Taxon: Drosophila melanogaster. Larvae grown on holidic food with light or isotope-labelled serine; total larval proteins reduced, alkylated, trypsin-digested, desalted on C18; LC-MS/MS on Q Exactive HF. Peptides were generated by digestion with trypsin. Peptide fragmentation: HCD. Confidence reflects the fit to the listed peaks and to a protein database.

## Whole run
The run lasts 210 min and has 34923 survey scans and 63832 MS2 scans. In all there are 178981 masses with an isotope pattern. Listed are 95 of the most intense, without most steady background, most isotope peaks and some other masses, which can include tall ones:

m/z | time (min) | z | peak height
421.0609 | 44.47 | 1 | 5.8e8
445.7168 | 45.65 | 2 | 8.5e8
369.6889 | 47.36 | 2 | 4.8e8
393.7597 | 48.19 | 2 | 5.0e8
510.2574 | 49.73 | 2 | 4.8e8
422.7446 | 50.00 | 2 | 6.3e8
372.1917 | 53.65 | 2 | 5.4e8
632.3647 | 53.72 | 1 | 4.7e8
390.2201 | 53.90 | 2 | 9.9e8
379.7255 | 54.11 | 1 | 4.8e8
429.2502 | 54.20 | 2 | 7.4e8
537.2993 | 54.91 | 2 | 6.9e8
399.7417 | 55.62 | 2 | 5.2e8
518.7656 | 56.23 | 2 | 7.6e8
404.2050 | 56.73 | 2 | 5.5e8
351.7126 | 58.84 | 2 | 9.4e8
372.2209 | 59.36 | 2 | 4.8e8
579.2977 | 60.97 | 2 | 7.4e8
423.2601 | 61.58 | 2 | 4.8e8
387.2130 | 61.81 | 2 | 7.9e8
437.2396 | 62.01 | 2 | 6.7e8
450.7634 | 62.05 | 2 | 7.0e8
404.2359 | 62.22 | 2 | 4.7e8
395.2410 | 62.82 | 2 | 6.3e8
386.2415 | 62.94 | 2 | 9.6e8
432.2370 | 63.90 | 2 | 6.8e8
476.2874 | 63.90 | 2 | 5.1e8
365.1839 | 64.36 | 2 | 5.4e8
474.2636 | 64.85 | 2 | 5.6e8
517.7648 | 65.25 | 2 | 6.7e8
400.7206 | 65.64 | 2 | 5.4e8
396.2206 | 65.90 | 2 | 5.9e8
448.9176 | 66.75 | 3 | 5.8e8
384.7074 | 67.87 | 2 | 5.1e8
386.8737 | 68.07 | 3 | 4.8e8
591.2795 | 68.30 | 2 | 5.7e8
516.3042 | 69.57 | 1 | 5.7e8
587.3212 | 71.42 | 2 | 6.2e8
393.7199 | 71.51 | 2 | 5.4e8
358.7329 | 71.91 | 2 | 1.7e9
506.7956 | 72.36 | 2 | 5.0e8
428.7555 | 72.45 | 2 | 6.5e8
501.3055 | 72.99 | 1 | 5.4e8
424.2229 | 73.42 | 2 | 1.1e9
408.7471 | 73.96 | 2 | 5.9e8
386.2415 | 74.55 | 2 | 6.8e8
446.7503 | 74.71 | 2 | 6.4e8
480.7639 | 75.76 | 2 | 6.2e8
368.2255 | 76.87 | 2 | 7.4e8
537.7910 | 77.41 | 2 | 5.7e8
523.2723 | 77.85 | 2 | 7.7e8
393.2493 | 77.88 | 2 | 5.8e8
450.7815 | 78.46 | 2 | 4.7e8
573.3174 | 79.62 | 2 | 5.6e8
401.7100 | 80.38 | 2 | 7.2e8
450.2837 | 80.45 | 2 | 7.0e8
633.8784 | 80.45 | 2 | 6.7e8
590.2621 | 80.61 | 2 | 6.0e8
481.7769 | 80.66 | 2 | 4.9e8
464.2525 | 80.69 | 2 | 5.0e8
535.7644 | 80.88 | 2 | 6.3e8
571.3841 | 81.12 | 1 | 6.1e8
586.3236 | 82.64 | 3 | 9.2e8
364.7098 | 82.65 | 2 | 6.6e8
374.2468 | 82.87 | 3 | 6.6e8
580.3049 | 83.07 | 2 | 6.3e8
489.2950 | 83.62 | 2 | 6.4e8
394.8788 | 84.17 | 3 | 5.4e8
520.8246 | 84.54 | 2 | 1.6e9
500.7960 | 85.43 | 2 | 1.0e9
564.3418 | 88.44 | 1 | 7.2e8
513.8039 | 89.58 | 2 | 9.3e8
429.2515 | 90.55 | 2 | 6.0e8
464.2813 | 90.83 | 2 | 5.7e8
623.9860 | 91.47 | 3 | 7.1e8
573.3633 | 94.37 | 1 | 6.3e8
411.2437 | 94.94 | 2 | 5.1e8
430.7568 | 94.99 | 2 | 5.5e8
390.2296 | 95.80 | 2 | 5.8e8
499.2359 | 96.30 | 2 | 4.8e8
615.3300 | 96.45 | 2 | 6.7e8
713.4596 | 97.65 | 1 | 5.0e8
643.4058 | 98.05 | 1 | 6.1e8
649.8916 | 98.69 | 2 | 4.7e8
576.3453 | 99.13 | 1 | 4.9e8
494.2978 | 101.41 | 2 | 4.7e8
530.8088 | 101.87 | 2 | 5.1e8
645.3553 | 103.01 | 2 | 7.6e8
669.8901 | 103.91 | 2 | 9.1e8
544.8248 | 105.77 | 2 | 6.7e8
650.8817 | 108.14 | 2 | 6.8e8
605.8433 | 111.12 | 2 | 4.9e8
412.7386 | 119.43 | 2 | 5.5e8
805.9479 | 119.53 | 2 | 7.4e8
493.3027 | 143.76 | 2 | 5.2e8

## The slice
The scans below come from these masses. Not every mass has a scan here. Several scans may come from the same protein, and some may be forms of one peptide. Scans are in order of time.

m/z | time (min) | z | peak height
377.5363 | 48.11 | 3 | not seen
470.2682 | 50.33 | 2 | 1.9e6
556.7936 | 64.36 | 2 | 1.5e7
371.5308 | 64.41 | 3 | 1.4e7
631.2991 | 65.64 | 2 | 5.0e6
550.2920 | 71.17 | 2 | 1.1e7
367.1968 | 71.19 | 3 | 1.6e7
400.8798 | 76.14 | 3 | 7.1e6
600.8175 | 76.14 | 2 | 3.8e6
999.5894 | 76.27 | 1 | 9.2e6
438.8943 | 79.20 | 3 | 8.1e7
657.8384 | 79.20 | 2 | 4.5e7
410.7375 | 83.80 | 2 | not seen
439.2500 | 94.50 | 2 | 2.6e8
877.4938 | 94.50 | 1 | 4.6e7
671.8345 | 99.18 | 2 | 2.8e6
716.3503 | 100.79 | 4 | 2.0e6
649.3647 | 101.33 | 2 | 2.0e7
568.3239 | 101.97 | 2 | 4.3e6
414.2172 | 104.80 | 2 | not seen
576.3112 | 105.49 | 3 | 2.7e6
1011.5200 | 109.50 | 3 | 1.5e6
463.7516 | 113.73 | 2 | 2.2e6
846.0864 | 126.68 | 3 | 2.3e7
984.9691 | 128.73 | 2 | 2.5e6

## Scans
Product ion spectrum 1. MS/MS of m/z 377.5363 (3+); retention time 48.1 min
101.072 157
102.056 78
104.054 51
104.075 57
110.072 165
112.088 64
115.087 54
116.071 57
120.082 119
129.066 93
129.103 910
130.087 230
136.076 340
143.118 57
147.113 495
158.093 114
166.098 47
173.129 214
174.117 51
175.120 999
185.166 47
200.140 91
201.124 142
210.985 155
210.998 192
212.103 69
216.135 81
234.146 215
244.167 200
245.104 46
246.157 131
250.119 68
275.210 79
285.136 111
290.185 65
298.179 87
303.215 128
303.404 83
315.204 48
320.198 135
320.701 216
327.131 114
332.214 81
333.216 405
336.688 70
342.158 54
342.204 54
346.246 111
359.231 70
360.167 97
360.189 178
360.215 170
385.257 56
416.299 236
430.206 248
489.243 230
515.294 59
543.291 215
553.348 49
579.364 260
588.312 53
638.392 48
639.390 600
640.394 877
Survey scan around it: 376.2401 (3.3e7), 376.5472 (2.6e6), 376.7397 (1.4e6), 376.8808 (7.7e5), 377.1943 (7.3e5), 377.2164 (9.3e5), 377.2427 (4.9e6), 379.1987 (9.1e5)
Proposed peptide: RGSELVNEAR
Chance of being right: 98%
Peak assignments: imm. E at 102.056; imm. R-NH3 at 112.088; y1-NH3 at 158.093; y1 at 175.120; y2 at 246.157; b4 at 430.206; y4 at 489.243; a5 at 515.294; b5 at 543.291; y5 at 588.312

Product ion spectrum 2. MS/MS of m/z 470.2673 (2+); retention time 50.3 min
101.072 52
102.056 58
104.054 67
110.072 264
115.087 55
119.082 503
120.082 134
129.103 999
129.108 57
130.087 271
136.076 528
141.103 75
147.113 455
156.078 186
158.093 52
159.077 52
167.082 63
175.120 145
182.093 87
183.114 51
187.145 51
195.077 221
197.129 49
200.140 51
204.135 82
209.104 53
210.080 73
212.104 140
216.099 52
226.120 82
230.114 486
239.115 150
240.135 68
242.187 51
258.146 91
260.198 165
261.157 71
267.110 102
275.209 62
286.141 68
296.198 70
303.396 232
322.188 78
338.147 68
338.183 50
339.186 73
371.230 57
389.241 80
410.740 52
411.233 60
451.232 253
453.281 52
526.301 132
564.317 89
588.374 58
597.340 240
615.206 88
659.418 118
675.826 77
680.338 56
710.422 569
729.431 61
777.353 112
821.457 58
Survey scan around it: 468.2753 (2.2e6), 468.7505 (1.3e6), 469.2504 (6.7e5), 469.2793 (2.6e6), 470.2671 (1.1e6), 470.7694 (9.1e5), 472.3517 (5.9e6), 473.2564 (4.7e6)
Proposed peptide: TQLAHELK
Chance of being right: 99%
Peak assignments: imm. Q at 101.072; imm. E at 102.056; imm. H at 110.072; y1-H2O at 129.103; y1-NH3 at 130.087; y1 at 147.113; b2-H2O at 212.104; b2 at 230.114; y2-H2O at 242.187; y2 at 260.198; int. LAH at 322.188; int. AHE at 338.147; y3-H2O at 371.230; y3 at 389.241; y7-H2O^2 at 410.740; y7-NH3^2 at 411.233; int. LAHE at 451.232; y4 at 526.301; y5 at 597.340; b6 at 680.338; y6 at 710.422; y7-NH3 at 821.457

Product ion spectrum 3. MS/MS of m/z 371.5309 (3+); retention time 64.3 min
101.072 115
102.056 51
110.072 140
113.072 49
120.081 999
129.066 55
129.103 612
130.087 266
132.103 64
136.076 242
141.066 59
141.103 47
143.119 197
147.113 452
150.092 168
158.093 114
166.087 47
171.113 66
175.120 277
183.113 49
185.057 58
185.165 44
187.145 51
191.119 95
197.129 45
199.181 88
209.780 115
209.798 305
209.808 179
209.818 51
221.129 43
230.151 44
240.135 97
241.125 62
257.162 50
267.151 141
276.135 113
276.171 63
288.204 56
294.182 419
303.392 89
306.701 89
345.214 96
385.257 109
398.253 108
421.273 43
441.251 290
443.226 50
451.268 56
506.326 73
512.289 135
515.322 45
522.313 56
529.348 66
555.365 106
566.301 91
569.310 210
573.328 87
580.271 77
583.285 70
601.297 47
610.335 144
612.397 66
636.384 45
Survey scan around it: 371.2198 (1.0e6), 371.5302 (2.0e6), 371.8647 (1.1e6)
Proposed peptide: KQEGTGAFFK
Chance of being right: 99%
Peak assignments: imm. Q at 101.072; imm. E at 102.056; imm. F at 120.081; y1-H2O at 129.103; y1-NH3 at 130.087; y1 at 147.113; y3^2 at 221.129; b2-NH3 at 240.135; b2 at 257.162; int. GAF at 276.135; y2-H2O at 276.171; y2 at 294.182; y3 at 441.251; b4 at 443.226; y4 at 512.289; y5 at 569.310; b6-H2O at 583.285; b6 at 601.297

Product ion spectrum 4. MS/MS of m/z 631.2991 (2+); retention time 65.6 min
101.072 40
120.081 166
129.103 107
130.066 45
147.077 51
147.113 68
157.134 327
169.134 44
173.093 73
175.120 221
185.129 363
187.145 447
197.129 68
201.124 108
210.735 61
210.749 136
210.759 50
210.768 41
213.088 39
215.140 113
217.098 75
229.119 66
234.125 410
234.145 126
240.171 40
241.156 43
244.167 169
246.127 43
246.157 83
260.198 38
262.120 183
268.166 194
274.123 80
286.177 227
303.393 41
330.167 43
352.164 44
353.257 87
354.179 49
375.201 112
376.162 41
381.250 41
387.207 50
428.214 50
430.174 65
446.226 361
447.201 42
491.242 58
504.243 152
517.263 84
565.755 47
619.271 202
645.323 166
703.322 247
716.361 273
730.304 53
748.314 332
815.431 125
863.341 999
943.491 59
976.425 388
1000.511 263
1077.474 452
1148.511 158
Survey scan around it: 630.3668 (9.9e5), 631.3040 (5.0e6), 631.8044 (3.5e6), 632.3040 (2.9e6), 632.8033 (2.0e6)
Proposed peptide: LATLDEDEAER
Chance of being right: 99%
Peak assignments: a2 at 157.134; int. AT at 173.093; y1 at 175.120; b2 at 185.129; int. TL-CO at 187.145; int. TL-H2O at 197.129; int. LD-CO at 201.124; int. TL at 215.140; int. LD at 229.119; b3-H2O at 268.166; b3 at 286.177; int. TLD at 330.167; y3 at 375.201; b4-H2O at 381.250; y4 at 504.243; y10-H2O^2 at 565.755; y5 at 619.271; y6-H2O at 730.304; y6 at 748.314; y7 at 863.341; y8 at 976.425; y9 at 1077.474; y10 at 1148.511

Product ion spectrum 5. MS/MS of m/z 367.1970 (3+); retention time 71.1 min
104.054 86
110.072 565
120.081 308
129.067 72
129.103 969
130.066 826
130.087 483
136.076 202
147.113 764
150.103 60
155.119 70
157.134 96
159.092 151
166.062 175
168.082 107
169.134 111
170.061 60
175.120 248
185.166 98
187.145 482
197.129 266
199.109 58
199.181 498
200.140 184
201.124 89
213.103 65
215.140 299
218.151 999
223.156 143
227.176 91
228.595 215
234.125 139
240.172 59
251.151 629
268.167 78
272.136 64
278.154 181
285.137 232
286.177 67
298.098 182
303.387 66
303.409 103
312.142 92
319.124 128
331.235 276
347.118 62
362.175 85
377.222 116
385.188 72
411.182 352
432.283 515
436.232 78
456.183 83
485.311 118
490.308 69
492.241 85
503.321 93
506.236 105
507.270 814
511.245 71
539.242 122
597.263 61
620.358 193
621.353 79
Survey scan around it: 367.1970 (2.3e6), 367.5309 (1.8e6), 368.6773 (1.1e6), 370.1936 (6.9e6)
Proposed peptide: LHC[Carbamidomethyl]WATIAK
Chance of being right: 99%
Peak assignments: imm. H at 110.072; y1-H2O at 129.103; y1-NH3 at 130.087; y1 at 147.113; imm. W at 159.092; y2-H2O at 200.140; y2-NH3 at 201.124; y2 at 218.151; a2 at 223.156; b2 at 251.151; int. ATI-H2O at 268.167; int. ATI at 286.177; y3 at 331.235; b3 at 411.182; y4 at 432.283; y5-H2O at 485.311; y5 at 503.321; b4 at 597.263

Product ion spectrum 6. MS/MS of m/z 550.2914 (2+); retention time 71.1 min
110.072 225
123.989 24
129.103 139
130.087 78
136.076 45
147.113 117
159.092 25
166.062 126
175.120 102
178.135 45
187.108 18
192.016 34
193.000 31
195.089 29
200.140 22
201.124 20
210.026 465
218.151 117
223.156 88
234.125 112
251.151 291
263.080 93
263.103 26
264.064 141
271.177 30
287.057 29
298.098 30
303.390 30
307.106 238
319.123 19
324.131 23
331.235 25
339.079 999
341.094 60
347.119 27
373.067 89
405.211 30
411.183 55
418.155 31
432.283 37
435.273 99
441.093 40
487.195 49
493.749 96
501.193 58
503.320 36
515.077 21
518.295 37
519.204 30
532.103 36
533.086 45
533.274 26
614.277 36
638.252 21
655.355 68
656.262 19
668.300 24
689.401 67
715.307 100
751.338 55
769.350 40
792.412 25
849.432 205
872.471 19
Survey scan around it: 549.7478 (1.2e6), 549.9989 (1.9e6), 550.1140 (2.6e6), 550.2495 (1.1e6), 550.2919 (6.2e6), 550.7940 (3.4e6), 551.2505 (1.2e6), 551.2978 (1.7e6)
The same neutral mass as scan 5, in a different charge state and at about the same time. Recurring here: that scan's b2, b3, y1, y2, y3, y4 and y5.
Proposed peptide: LHC[Carbamidomethyl]WATIAK
Chance of being right: 99%
Peak assignments: imm. H at 110.072; y1-H2O at 129.103; y1-NH3 at 130.087; y1 at 147.113; imm. W at 159.092; y2-H2O at 200.140; y2-NH3 at 201.124; y2 at 218.151; a2 at 223.156; b2 at 251.151; y3 at 331.235; b3 at 411.183; int. C[Carbamidomethyl]WA at 418.155; y4 at 432.283; y8^2 at 493.749; y5 at 503.320; int. C[Carbamidomethyl]WAT at 519.204; b5 at 668.300; y6 at 689.401; b6-H2O at 751.338; b6 at 769.350; y7 at 849.432

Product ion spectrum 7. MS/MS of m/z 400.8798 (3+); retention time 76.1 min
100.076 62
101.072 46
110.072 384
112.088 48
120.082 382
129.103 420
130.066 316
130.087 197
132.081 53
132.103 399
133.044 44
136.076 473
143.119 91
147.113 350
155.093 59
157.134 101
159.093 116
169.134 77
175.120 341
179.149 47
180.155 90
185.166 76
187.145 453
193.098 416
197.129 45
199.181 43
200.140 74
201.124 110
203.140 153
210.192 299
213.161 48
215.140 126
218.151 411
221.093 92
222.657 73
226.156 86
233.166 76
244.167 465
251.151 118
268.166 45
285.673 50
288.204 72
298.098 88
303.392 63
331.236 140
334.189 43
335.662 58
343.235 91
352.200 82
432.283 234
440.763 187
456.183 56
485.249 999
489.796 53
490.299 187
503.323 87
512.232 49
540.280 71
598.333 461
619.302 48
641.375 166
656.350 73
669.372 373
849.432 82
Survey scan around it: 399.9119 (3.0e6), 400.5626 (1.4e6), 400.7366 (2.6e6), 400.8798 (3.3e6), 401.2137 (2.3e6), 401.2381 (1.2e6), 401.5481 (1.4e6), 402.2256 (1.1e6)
Against scan 5, this peptide measures about 101.05 Da heavier. Recurring here: scan 5's y1, y2, y3, y4 and y5. Moved by the same mass: that scan's b2 to 352.200 (b3 here), b3 to 512.232 (b4 here).
Proposed peptide: TLHC[Carbamidomethyl]WATIAK
Chance of being right: 99%
Peak assignments: imm. H at 110.072; y1-H2O at 129.103; y1-NH3 at 130.087; imm. C(cam) at 133.044; y1 at 147.113; imm. W at 159.093; a2 at 187.145; b2-H2O at 197.129; y2-H2O at 200.140; y2-NH3 at 201.124; b2 at 215.140; y2 at 218.151; y3 at 331.236; b3-H2O at 334.189; b3 at 352.200; y4 at 432.283; y5 at 503.323; b4 at 512.232; y7 at 849.432

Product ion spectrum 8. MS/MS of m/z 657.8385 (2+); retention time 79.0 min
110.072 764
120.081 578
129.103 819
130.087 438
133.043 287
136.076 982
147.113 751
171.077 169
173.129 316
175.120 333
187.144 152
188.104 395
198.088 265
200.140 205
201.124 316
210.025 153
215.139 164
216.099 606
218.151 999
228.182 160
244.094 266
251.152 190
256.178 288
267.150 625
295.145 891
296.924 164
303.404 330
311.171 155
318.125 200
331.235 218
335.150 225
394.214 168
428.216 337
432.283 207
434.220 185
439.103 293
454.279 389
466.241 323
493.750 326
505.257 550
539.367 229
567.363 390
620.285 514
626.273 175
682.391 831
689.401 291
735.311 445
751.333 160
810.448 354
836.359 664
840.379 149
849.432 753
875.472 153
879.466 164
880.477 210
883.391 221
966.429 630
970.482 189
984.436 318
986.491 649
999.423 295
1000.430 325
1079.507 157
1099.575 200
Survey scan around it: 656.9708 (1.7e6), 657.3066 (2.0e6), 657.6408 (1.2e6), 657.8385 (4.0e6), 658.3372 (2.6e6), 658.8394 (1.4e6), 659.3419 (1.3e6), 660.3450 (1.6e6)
Compared with scan 7, this peptide measures about 114.04 Da heavier. The peaks in common include that scan's y1, y2, y3, y4 and y7. Shifted by that mass: that scan's b3 to 466.241 (b4 here), b4 to 626.273 (b5 here).
Proposed peptide: NTLHC[Carbamidomethyl]WATIAK
Chance of being right: 99%
Peak assignments: imm. H at 110.072; y1-H2O at 129.103; y1-NH3 at 130.087; imm. C(cam) at 133.043; y1 at 147.113; a2 at 188.104; b2-H2O at 198.088; y2-H2O at 200.140; y2-NH3 at 201.124; b2 at 216.099; y2 at 218.151; b3-H2O at 311.171; y3 at 331.235; y4 at 432.283; b4 at 466.241; y8^2 at 493.750; b5 at 626.273; y6 at 689.401; y7 at 849.432; b7 at 883.391; b8-H2O at 966.429; b8 at 984.436; y8 at 986.491; b9-H2O at 1079.507; y9 at 1099.575

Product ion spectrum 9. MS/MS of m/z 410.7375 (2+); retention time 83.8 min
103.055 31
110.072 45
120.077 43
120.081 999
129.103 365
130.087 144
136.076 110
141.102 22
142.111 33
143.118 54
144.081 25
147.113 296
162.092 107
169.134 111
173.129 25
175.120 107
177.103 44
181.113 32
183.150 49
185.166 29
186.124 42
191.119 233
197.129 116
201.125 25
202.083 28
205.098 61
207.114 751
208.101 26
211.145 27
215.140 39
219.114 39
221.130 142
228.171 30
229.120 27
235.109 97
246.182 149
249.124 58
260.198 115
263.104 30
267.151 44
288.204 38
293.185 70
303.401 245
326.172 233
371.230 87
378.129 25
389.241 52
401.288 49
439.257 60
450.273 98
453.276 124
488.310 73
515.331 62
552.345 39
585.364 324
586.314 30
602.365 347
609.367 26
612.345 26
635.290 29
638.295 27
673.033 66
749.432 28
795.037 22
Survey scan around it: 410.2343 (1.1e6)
Proposed peptide: AFSNILR
Chance of being right: 90%
Peak assignments: imm. F at 120.081; y1 at 175.120; a2 at 191.119; b2 at 219.114; y2 at 288.204; y3 at 401.288; y4 at 515.331; y5 at 602.365; y6 at 749.432

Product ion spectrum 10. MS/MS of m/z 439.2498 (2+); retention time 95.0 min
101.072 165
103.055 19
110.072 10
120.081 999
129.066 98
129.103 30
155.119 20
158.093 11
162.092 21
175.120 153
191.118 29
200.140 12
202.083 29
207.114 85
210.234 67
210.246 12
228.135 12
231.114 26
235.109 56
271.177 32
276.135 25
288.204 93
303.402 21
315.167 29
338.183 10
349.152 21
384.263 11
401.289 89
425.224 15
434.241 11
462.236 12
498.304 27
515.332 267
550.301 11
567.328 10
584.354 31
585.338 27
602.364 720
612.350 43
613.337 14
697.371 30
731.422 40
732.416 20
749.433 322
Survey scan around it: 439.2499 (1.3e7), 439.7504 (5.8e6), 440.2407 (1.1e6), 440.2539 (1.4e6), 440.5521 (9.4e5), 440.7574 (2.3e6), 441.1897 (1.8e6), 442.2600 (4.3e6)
Compared with scan 9, this peptide measures about 57.02 Da heavier. Recurring here: that scan's y1, y2, y3, y4, y5 and y6. Shifted by that mass: scan 9's b2 to 276.135 (b3 here).
Proposed peptide: GAFSNILR
Chance of being right: 99%
Peak assignments: a2 at 101.072; imm. F at 120.081; b2 at 129.066; y1-NH3 at 158.093; y1 at 175.120; int. NI-CO at 200.140; int. SN at 202.083; int. FS-CO at 207.114; int. NI at 228.135; int. FS at 235.109; y2-NH3 at 271.177; b3 at 276.135; y2 at 288.204; int. SNI at 315.167; int. FSN at 349.152; y3-NH3 at 384.263; y3 at 401.289; int. FSNI at 462.236; y4-NH3 at 498.304; y4 at 515.332; y5-H2O at 584.354; y5-NH3 at 585.338; y5 at 602.364; y6-H2O at 731.422; y6 at 749.433

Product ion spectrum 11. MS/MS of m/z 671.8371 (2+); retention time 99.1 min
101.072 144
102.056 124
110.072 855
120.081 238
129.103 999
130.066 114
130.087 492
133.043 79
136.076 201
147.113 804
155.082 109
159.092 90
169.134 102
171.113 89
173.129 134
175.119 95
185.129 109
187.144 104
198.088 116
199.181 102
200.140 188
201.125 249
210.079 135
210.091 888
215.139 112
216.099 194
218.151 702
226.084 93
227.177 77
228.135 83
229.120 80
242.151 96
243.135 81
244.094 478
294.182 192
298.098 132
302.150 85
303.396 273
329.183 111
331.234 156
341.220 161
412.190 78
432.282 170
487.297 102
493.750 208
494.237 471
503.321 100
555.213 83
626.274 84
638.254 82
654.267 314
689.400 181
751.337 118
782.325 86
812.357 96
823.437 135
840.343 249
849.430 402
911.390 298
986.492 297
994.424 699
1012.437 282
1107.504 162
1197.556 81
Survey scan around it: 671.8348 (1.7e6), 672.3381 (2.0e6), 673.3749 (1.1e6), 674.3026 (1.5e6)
Relative to scan 8, the neutral mass is about 28.00 Da heavier. Shared peaks include that scan's y1, y2, y3, y4, y6, y7, y8 and y8^2. Shifted by that mass: that scan's b2 to 244.094, b4 to 494.237, b5 to 654.267, b7 to 911.390, b8 to 1012.437.
Proposed peptide: [Formyl]-NTLHC[Carbamidomethyl]WATIAK
Chance of being right: 90%
Peak assignments: imm. H at 110.072; y1-H2O at 129.103; y1-NH3 at 130.087; imm. C(cam) at 133.043; y1 at 147.113; imm. W at 159.092; int. IA at 185.129; int. TL-CO at 187.144; y2-H2O at 200.140; y2-NH3 at 201.125; int. TL at 215.139; a2 at 216.099; y2 at 218.151; b2-H2O at 226.084; b2 at 244.094; int. HC[Carbamidomethyl] at 298.098; a3 at 329.183; y3 at 331.234; y4 at 432.282; y8^2 at 493.750; b4 at 494.237; y5 at 503.321; int. HC[Carbamidomethyl]WA at 555.213; a5 at 626.274; b5 at 654.267; y6 at 689.400; a6 at 812.357; b6 at 840.343; y7 at 849.430; b7 at 911.390; y8 at 986.492; b8-H2O at 994.424; b8 at 1012.437; b9-H2O at 1107.504

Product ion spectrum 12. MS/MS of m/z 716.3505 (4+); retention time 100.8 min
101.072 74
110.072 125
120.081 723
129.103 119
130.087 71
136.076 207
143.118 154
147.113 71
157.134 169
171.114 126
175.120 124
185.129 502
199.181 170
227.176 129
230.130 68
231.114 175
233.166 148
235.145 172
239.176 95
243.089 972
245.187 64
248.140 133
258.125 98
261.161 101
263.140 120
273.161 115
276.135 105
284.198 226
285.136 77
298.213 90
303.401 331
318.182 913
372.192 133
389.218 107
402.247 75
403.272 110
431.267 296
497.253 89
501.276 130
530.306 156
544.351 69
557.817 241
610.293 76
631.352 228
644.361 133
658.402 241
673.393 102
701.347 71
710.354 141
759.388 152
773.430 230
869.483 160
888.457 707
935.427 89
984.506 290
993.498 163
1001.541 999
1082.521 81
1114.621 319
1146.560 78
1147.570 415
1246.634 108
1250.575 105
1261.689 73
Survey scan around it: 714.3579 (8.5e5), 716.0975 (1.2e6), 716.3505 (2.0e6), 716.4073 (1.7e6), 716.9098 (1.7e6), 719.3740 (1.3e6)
Proposed peptide: QFLLEQEQEGHTVAPC[Carbamidomethyl]PHDLVC[Carbamidomethyl]PR selected as M+2
Chance of being right: 90%
Peak assignments: a1 at 101.072; imm. H at 110.072; imm. F at 120.081; y1 at 175.120; a2 at 248.140; b2-H2O at 258.125; b2 at 276.135; b3-NH3 at 372.192; b3 at 389.218; y8^2 at 497.253; b5 at 631.352; y5 at 644.361; b18^3 at 701.347; y6 at 759.388; b7 at 888.457; y8 at 993.498; y10 at 1250.575

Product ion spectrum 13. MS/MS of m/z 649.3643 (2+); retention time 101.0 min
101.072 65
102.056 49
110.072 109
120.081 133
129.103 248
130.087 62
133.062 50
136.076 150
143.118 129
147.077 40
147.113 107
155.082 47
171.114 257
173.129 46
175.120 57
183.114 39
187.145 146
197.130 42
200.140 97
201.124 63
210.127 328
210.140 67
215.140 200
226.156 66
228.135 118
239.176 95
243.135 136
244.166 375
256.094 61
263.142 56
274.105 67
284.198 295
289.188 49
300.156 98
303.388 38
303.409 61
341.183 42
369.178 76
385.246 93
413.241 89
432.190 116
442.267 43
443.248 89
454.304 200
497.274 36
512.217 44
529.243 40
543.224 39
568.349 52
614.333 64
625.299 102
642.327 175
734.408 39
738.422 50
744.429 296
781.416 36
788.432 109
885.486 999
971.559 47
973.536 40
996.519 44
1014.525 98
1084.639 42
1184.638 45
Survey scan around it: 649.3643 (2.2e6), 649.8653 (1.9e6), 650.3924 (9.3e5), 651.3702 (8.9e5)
Proposed peptide: LGLEPGYNPLPK
Chance of being right: 99%
Peak assignments: imm. E at 102.056; y1-H2O at 129.103; y1-NH3 at 130.087; imm. Y at 136.076; a2 at 143.118; y1 at 147.113; int. PG at 155.082; b2 at 171.114; int. LE-CO at 215.140; y2-H2O at 226.156; int. LE at 243.135; y2 at 244.166; b3 at 284.198; int. GLE at 300.156; a4 at 385.246; b4 at 413.241; int. PGYN at 432.190; y8^2 at 443.248; y4 at 454.304; int. PGYNP at 529.243; y5 at 568.349; int. PGYNPL at 642.327; y7 at 788.432; y8 at 885.486; y9-H2O at 996.519; y9 at 1014.525; y11 at 1184.638

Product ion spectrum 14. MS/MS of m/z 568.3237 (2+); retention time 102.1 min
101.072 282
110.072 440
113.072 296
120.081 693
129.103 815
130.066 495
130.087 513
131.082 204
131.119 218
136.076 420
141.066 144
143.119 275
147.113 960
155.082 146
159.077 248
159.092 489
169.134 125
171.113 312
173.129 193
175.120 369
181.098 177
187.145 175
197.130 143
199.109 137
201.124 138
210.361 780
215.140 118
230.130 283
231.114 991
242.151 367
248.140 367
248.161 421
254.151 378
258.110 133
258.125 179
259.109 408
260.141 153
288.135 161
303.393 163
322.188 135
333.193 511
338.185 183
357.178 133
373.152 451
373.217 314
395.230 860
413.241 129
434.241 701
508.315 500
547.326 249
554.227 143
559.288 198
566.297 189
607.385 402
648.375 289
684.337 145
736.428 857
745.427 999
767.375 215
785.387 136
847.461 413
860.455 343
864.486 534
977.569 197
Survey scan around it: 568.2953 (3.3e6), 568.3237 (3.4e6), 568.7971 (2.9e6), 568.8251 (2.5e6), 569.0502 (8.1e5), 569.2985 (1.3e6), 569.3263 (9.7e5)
Proposed peptide: GTLQEVIFTK
Chance of being right: 99%
Peak assignments: imm. Q at 101.072; imm. F at 120.081; y1-H2O at 129.103; y1-NH3 at 130.087; a2 at 131.082; b2-H2O at 141.066; y1 at 147.113; b2 at 159.077; y2 at 248.161; b3-H2O at 254.151; int. QEV at 357.178; y3 at 395.230; y4 at 508.315; y5 at 607.385; y6 at 736.428; y7-NH3 at 847.461; y7 at 864.486; y8 at 977.569

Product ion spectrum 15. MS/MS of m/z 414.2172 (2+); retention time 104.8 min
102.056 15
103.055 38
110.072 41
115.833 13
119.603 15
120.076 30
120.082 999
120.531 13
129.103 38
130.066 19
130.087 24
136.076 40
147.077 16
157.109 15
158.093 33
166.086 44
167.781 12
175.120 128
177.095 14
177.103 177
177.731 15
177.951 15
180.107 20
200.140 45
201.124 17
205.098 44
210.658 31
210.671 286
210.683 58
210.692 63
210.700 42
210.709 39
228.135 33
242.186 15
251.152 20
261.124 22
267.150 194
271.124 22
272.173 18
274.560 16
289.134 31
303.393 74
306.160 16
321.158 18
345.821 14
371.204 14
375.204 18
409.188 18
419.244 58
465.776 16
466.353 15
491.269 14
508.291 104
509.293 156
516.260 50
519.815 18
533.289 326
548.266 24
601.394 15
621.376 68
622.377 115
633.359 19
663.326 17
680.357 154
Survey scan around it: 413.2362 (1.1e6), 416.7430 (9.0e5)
Proposed peptide: FGGFLMR
Chance of being right: 95%
Peak assignments: imm. F at 120.082; y1-H2O at 157.109; y1-NH3 at 158.093; y1 at 175.120; a2 at 177.103; b2 at 205.098; y2-NH3 at 289.134; y2 at 306.160; int. GGFL at 375.204; b4 at 409.188; y3 at 419.244; y6-NH3 at 663.326; y6 at 680.357

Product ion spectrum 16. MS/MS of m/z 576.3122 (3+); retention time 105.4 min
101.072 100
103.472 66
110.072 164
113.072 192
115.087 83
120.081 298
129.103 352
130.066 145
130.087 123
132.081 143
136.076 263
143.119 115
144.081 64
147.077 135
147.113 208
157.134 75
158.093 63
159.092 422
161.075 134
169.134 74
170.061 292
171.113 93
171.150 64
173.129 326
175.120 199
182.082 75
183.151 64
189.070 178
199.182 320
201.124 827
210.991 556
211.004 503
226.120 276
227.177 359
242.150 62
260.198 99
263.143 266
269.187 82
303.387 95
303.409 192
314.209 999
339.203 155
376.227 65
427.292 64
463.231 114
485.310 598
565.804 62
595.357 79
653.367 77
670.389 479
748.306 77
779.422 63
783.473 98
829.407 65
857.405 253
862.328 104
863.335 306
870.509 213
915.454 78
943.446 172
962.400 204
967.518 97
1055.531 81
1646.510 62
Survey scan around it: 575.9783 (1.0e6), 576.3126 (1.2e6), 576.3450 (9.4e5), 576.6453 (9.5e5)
Proposed peptide: WGDRLPMSLGQPQIK selected as M+1
Chance of being right: 90%
Peak assignments: imm. Q at 101.072; y1-H2O at 129.103; y1-NH3 at 130.087; y1 at 147.113; imm. W at 159.092; y2 at 260.198; y4 at 485.310; y6-NH3 at 653.367; y6 at 670.389; y7 at 783.473; y8 at 870.509; a8 at 915.454; b8 at 943.446

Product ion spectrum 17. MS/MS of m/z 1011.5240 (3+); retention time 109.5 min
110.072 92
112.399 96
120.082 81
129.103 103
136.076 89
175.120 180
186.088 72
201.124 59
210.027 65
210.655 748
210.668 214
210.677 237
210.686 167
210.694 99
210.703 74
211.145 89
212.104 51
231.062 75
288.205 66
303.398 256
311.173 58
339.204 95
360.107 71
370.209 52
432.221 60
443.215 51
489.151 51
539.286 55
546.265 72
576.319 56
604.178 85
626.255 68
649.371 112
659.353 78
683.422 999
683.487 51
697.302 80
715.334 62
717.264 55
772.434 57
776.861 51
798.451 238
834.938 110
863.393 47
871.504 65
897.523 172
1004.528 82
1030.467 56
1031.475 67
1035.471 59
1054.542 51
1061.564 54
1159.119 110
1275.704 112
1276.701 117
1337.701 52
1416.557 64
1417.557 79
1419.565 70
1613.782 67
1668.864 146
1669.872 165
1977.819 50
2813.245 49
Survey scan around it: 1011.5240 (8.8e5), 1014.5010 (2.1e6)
Proposed peptide: NANNTGAAPVNPLQPANEEEKVILAGGADR selected as M+2
Chance of being right: 85%
Peak assignments: y1 at 175.120; b2 at 186.088; y6 at 546.265; b7-NH3 at 626.255; y7 at 659.353; y8 at 772.434; y16^2 at 834.938; y9 at 871.504; y22^2 at 1159.119; y16 at 1668.864; y16 isotope at 1669.872

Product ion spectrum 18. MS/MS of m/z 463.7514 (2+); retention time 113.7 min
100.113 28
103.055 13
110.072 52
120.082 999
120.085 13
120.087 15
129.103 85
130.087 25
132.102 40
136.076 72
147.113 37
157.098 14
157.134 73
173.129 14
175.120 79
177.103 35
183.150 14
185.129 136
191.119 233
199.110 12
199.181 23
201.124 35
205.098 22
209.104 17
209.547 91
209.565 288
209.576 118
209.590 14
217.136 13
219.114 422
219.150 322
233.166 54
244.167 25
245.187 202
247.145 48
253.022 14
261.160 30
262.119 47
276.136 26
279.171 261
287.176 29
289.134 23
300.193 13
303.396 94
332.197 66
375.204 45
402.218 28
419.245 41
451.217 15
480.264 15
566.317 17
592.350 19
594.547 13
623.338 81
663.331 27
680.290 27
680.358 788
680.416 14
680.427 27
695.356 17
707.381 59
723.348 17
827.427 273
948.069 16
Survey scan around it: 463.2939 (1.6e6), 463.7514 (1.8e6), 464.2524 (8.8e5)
Against scan 15, this peptide measures about 99.07 Da heavier. Shared peaks include scan 15's y1, y3 and y6.
Proposed peptide: VFGGFLMR
Chance of being right: 99%
Peak assignments: imm. F at 120.082; y1 at 175.120; int. FG-CO at 177.103; int. FG at 205.098; a2 at 219.150; int. FL-CO at 233.166; b2 at 247.145; int. FL at 261.160; int. FGG at 262.119; y2-NH3 at 289.134; int. GGFL at 375.204; y3-NH3 at 402.218; y3 at 419.245; y4 at 566.317; y5 at 623.338; y6-NH3 at 663.331; y6 at 680.358; y7 at 827.427

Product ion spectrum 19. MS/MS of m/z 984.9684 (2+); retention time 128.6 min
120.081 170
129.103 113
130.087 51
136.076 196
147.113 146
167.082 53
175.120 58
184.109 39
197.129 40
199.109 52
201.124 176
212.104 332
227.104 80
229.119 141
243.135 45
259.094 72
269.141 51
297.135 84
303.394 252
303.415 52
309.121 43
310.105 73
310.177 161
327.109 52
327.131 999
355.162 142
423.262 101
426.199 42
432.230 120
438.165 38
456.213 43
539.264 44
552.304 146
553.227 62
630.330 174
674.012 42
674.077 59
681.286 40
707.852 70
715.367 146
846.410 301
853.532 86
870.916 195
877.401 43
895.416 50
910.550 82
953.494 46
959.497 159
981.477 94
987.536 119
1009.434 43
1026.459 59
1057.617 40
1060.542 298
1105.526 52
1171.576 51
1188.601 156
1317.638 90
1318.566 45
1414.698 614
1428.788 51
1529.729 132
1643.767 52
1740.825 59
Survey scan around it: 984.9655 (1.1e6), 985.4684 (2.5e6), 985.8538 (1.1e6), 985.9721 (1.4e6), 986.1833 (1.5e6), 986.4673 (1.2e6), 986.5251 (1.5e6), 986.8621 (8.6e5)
Proposed peptide: VEPNDPEQTIMYELYK
Chance of being right: 99%
Peak assignments: y1-H2O at 129.103; y1-NH3 at 130.087; imm. Y at 136.076; y1 at 147.113; int. PN-CO at 184.109; int. EP-CO at 199.109; a2 at 201.124; int. PN at 212.104; int. EP at 227.104; b2 at 229.119; int. EL at 243.135; y2 at 310.177; int. PND at 327.131; int. PEQ at 355.162; y3 at 423.262; int. PEQT at 456.213; y4 at 552.304; int. PNDPE at 553.227; int. PNDPEQ at 681.286; y11^2 at 707.852; y5 at 715.367; y6 at 846.410; y14^2 at 870.916; y7 at 959.497; y8 at 1060.542; b10-H2O at 1105.526; y9-NH3 at 1171.576; y9 at 1188.601; y10 at 1317.638; y11 at 1414.698; y12 at 1529.729; y13 at 1643.767; y14 at 1740.825

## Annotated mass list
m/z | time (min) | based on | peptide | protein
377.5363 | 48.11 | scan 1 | RGSELVNEAR | RE01590p (Q9VL60)
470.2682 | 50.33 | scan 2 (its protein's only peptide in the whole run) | TQLAHELK | Nmdmc (rests on one peptide)
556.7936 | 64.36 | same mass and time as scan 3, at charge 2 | KQEGTGAFFK | sesB
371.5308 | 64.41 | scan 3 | KQEGTGAFFK | sesB
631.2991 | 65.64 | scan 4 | LATLDEDEAER | RE01590p (Q9VL60)
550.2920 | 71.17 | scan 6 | LHC[Carbamidomethyl]WATIAK | sesB
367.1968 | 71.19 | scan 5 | LHC[Carbamidomethyl]WATIAK | sesB
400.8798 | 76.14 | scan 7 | TLHC[Carbamidomethyl]WATIAK | sesB
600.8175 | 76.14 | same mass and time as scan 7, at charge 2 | TLHC[Carbamidomethyl]WATIAK | sesB
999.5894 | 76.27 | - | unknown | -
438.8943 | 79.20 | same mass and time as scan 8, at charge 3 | NTLHC[Carbamidomethyl]WATIAK | sesB
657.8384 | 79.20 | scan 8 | NTLHC[Carbamidomethyl]WATIAK | sesB
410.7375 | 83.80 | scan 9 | AFSNILR | sesB
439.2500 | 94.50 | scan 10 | GAFSNILR | sesB
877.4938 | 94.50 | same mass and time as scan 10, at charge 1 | GAFSNILR | sesB
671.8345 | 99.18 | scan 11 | [Formyl]-NTLHC[Carbamidomethyl]WATIAK | sesB
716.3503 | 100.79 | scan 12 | QFLLEQEQEGHTVAPC[Carbamidomethyl]PHDLVC[Carbamidomethyl]PR selected as M+2 | RE01590p (Q9VL60)
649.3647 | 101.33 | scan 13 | LGLEPGYNPLPK | LD44914p (Q95TK5)
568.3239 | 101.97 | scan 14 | GTLQEVIFTK | RE01590p (Q9VL60)
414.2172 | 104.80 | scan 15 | FGGFLMR | LD44914p (Q95TK5)
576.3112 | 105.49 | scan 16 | WGDRLPMSLGQPQIK selected as M+1 | RE01590p (Q9VL60)
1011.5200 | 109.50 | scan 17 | NANNTGAAPVNPLQPANEEEKVILAGGADR selected as M+2 | LD44914p (Q95TK5)
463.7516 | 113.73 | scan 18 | VFGGFLMR | LD44914p (Q95TK5)
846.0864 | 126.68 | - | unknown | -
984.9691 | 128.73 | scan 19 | VEPNDPEQTIMYELYK | LD44914p (Q95TK5)

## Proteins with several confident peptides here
- Scans 1, 4, 12, 14 and 16: 5 peptides of RE01590p (Dmel\CG13126, Q9VL60). These scans cover residues 119-129, 304-337, 411-420 and 436-450 of its 463 residues.
- Scans 3, 5, 6, 7, 8, 9, 10 and 11: 6 peptides of ADP,ATP carrier protein (sesB, Q26365). These scans cover residues 267-294 of its 312 residues.
- Scans 13, 15, 17, 18 and 19: 5 peptides of LD44914p (Dmel\CG1635, Q95TK5). These scans cover residues 68-79, 226-255, 270-285 and 329-336 of its 448 residues.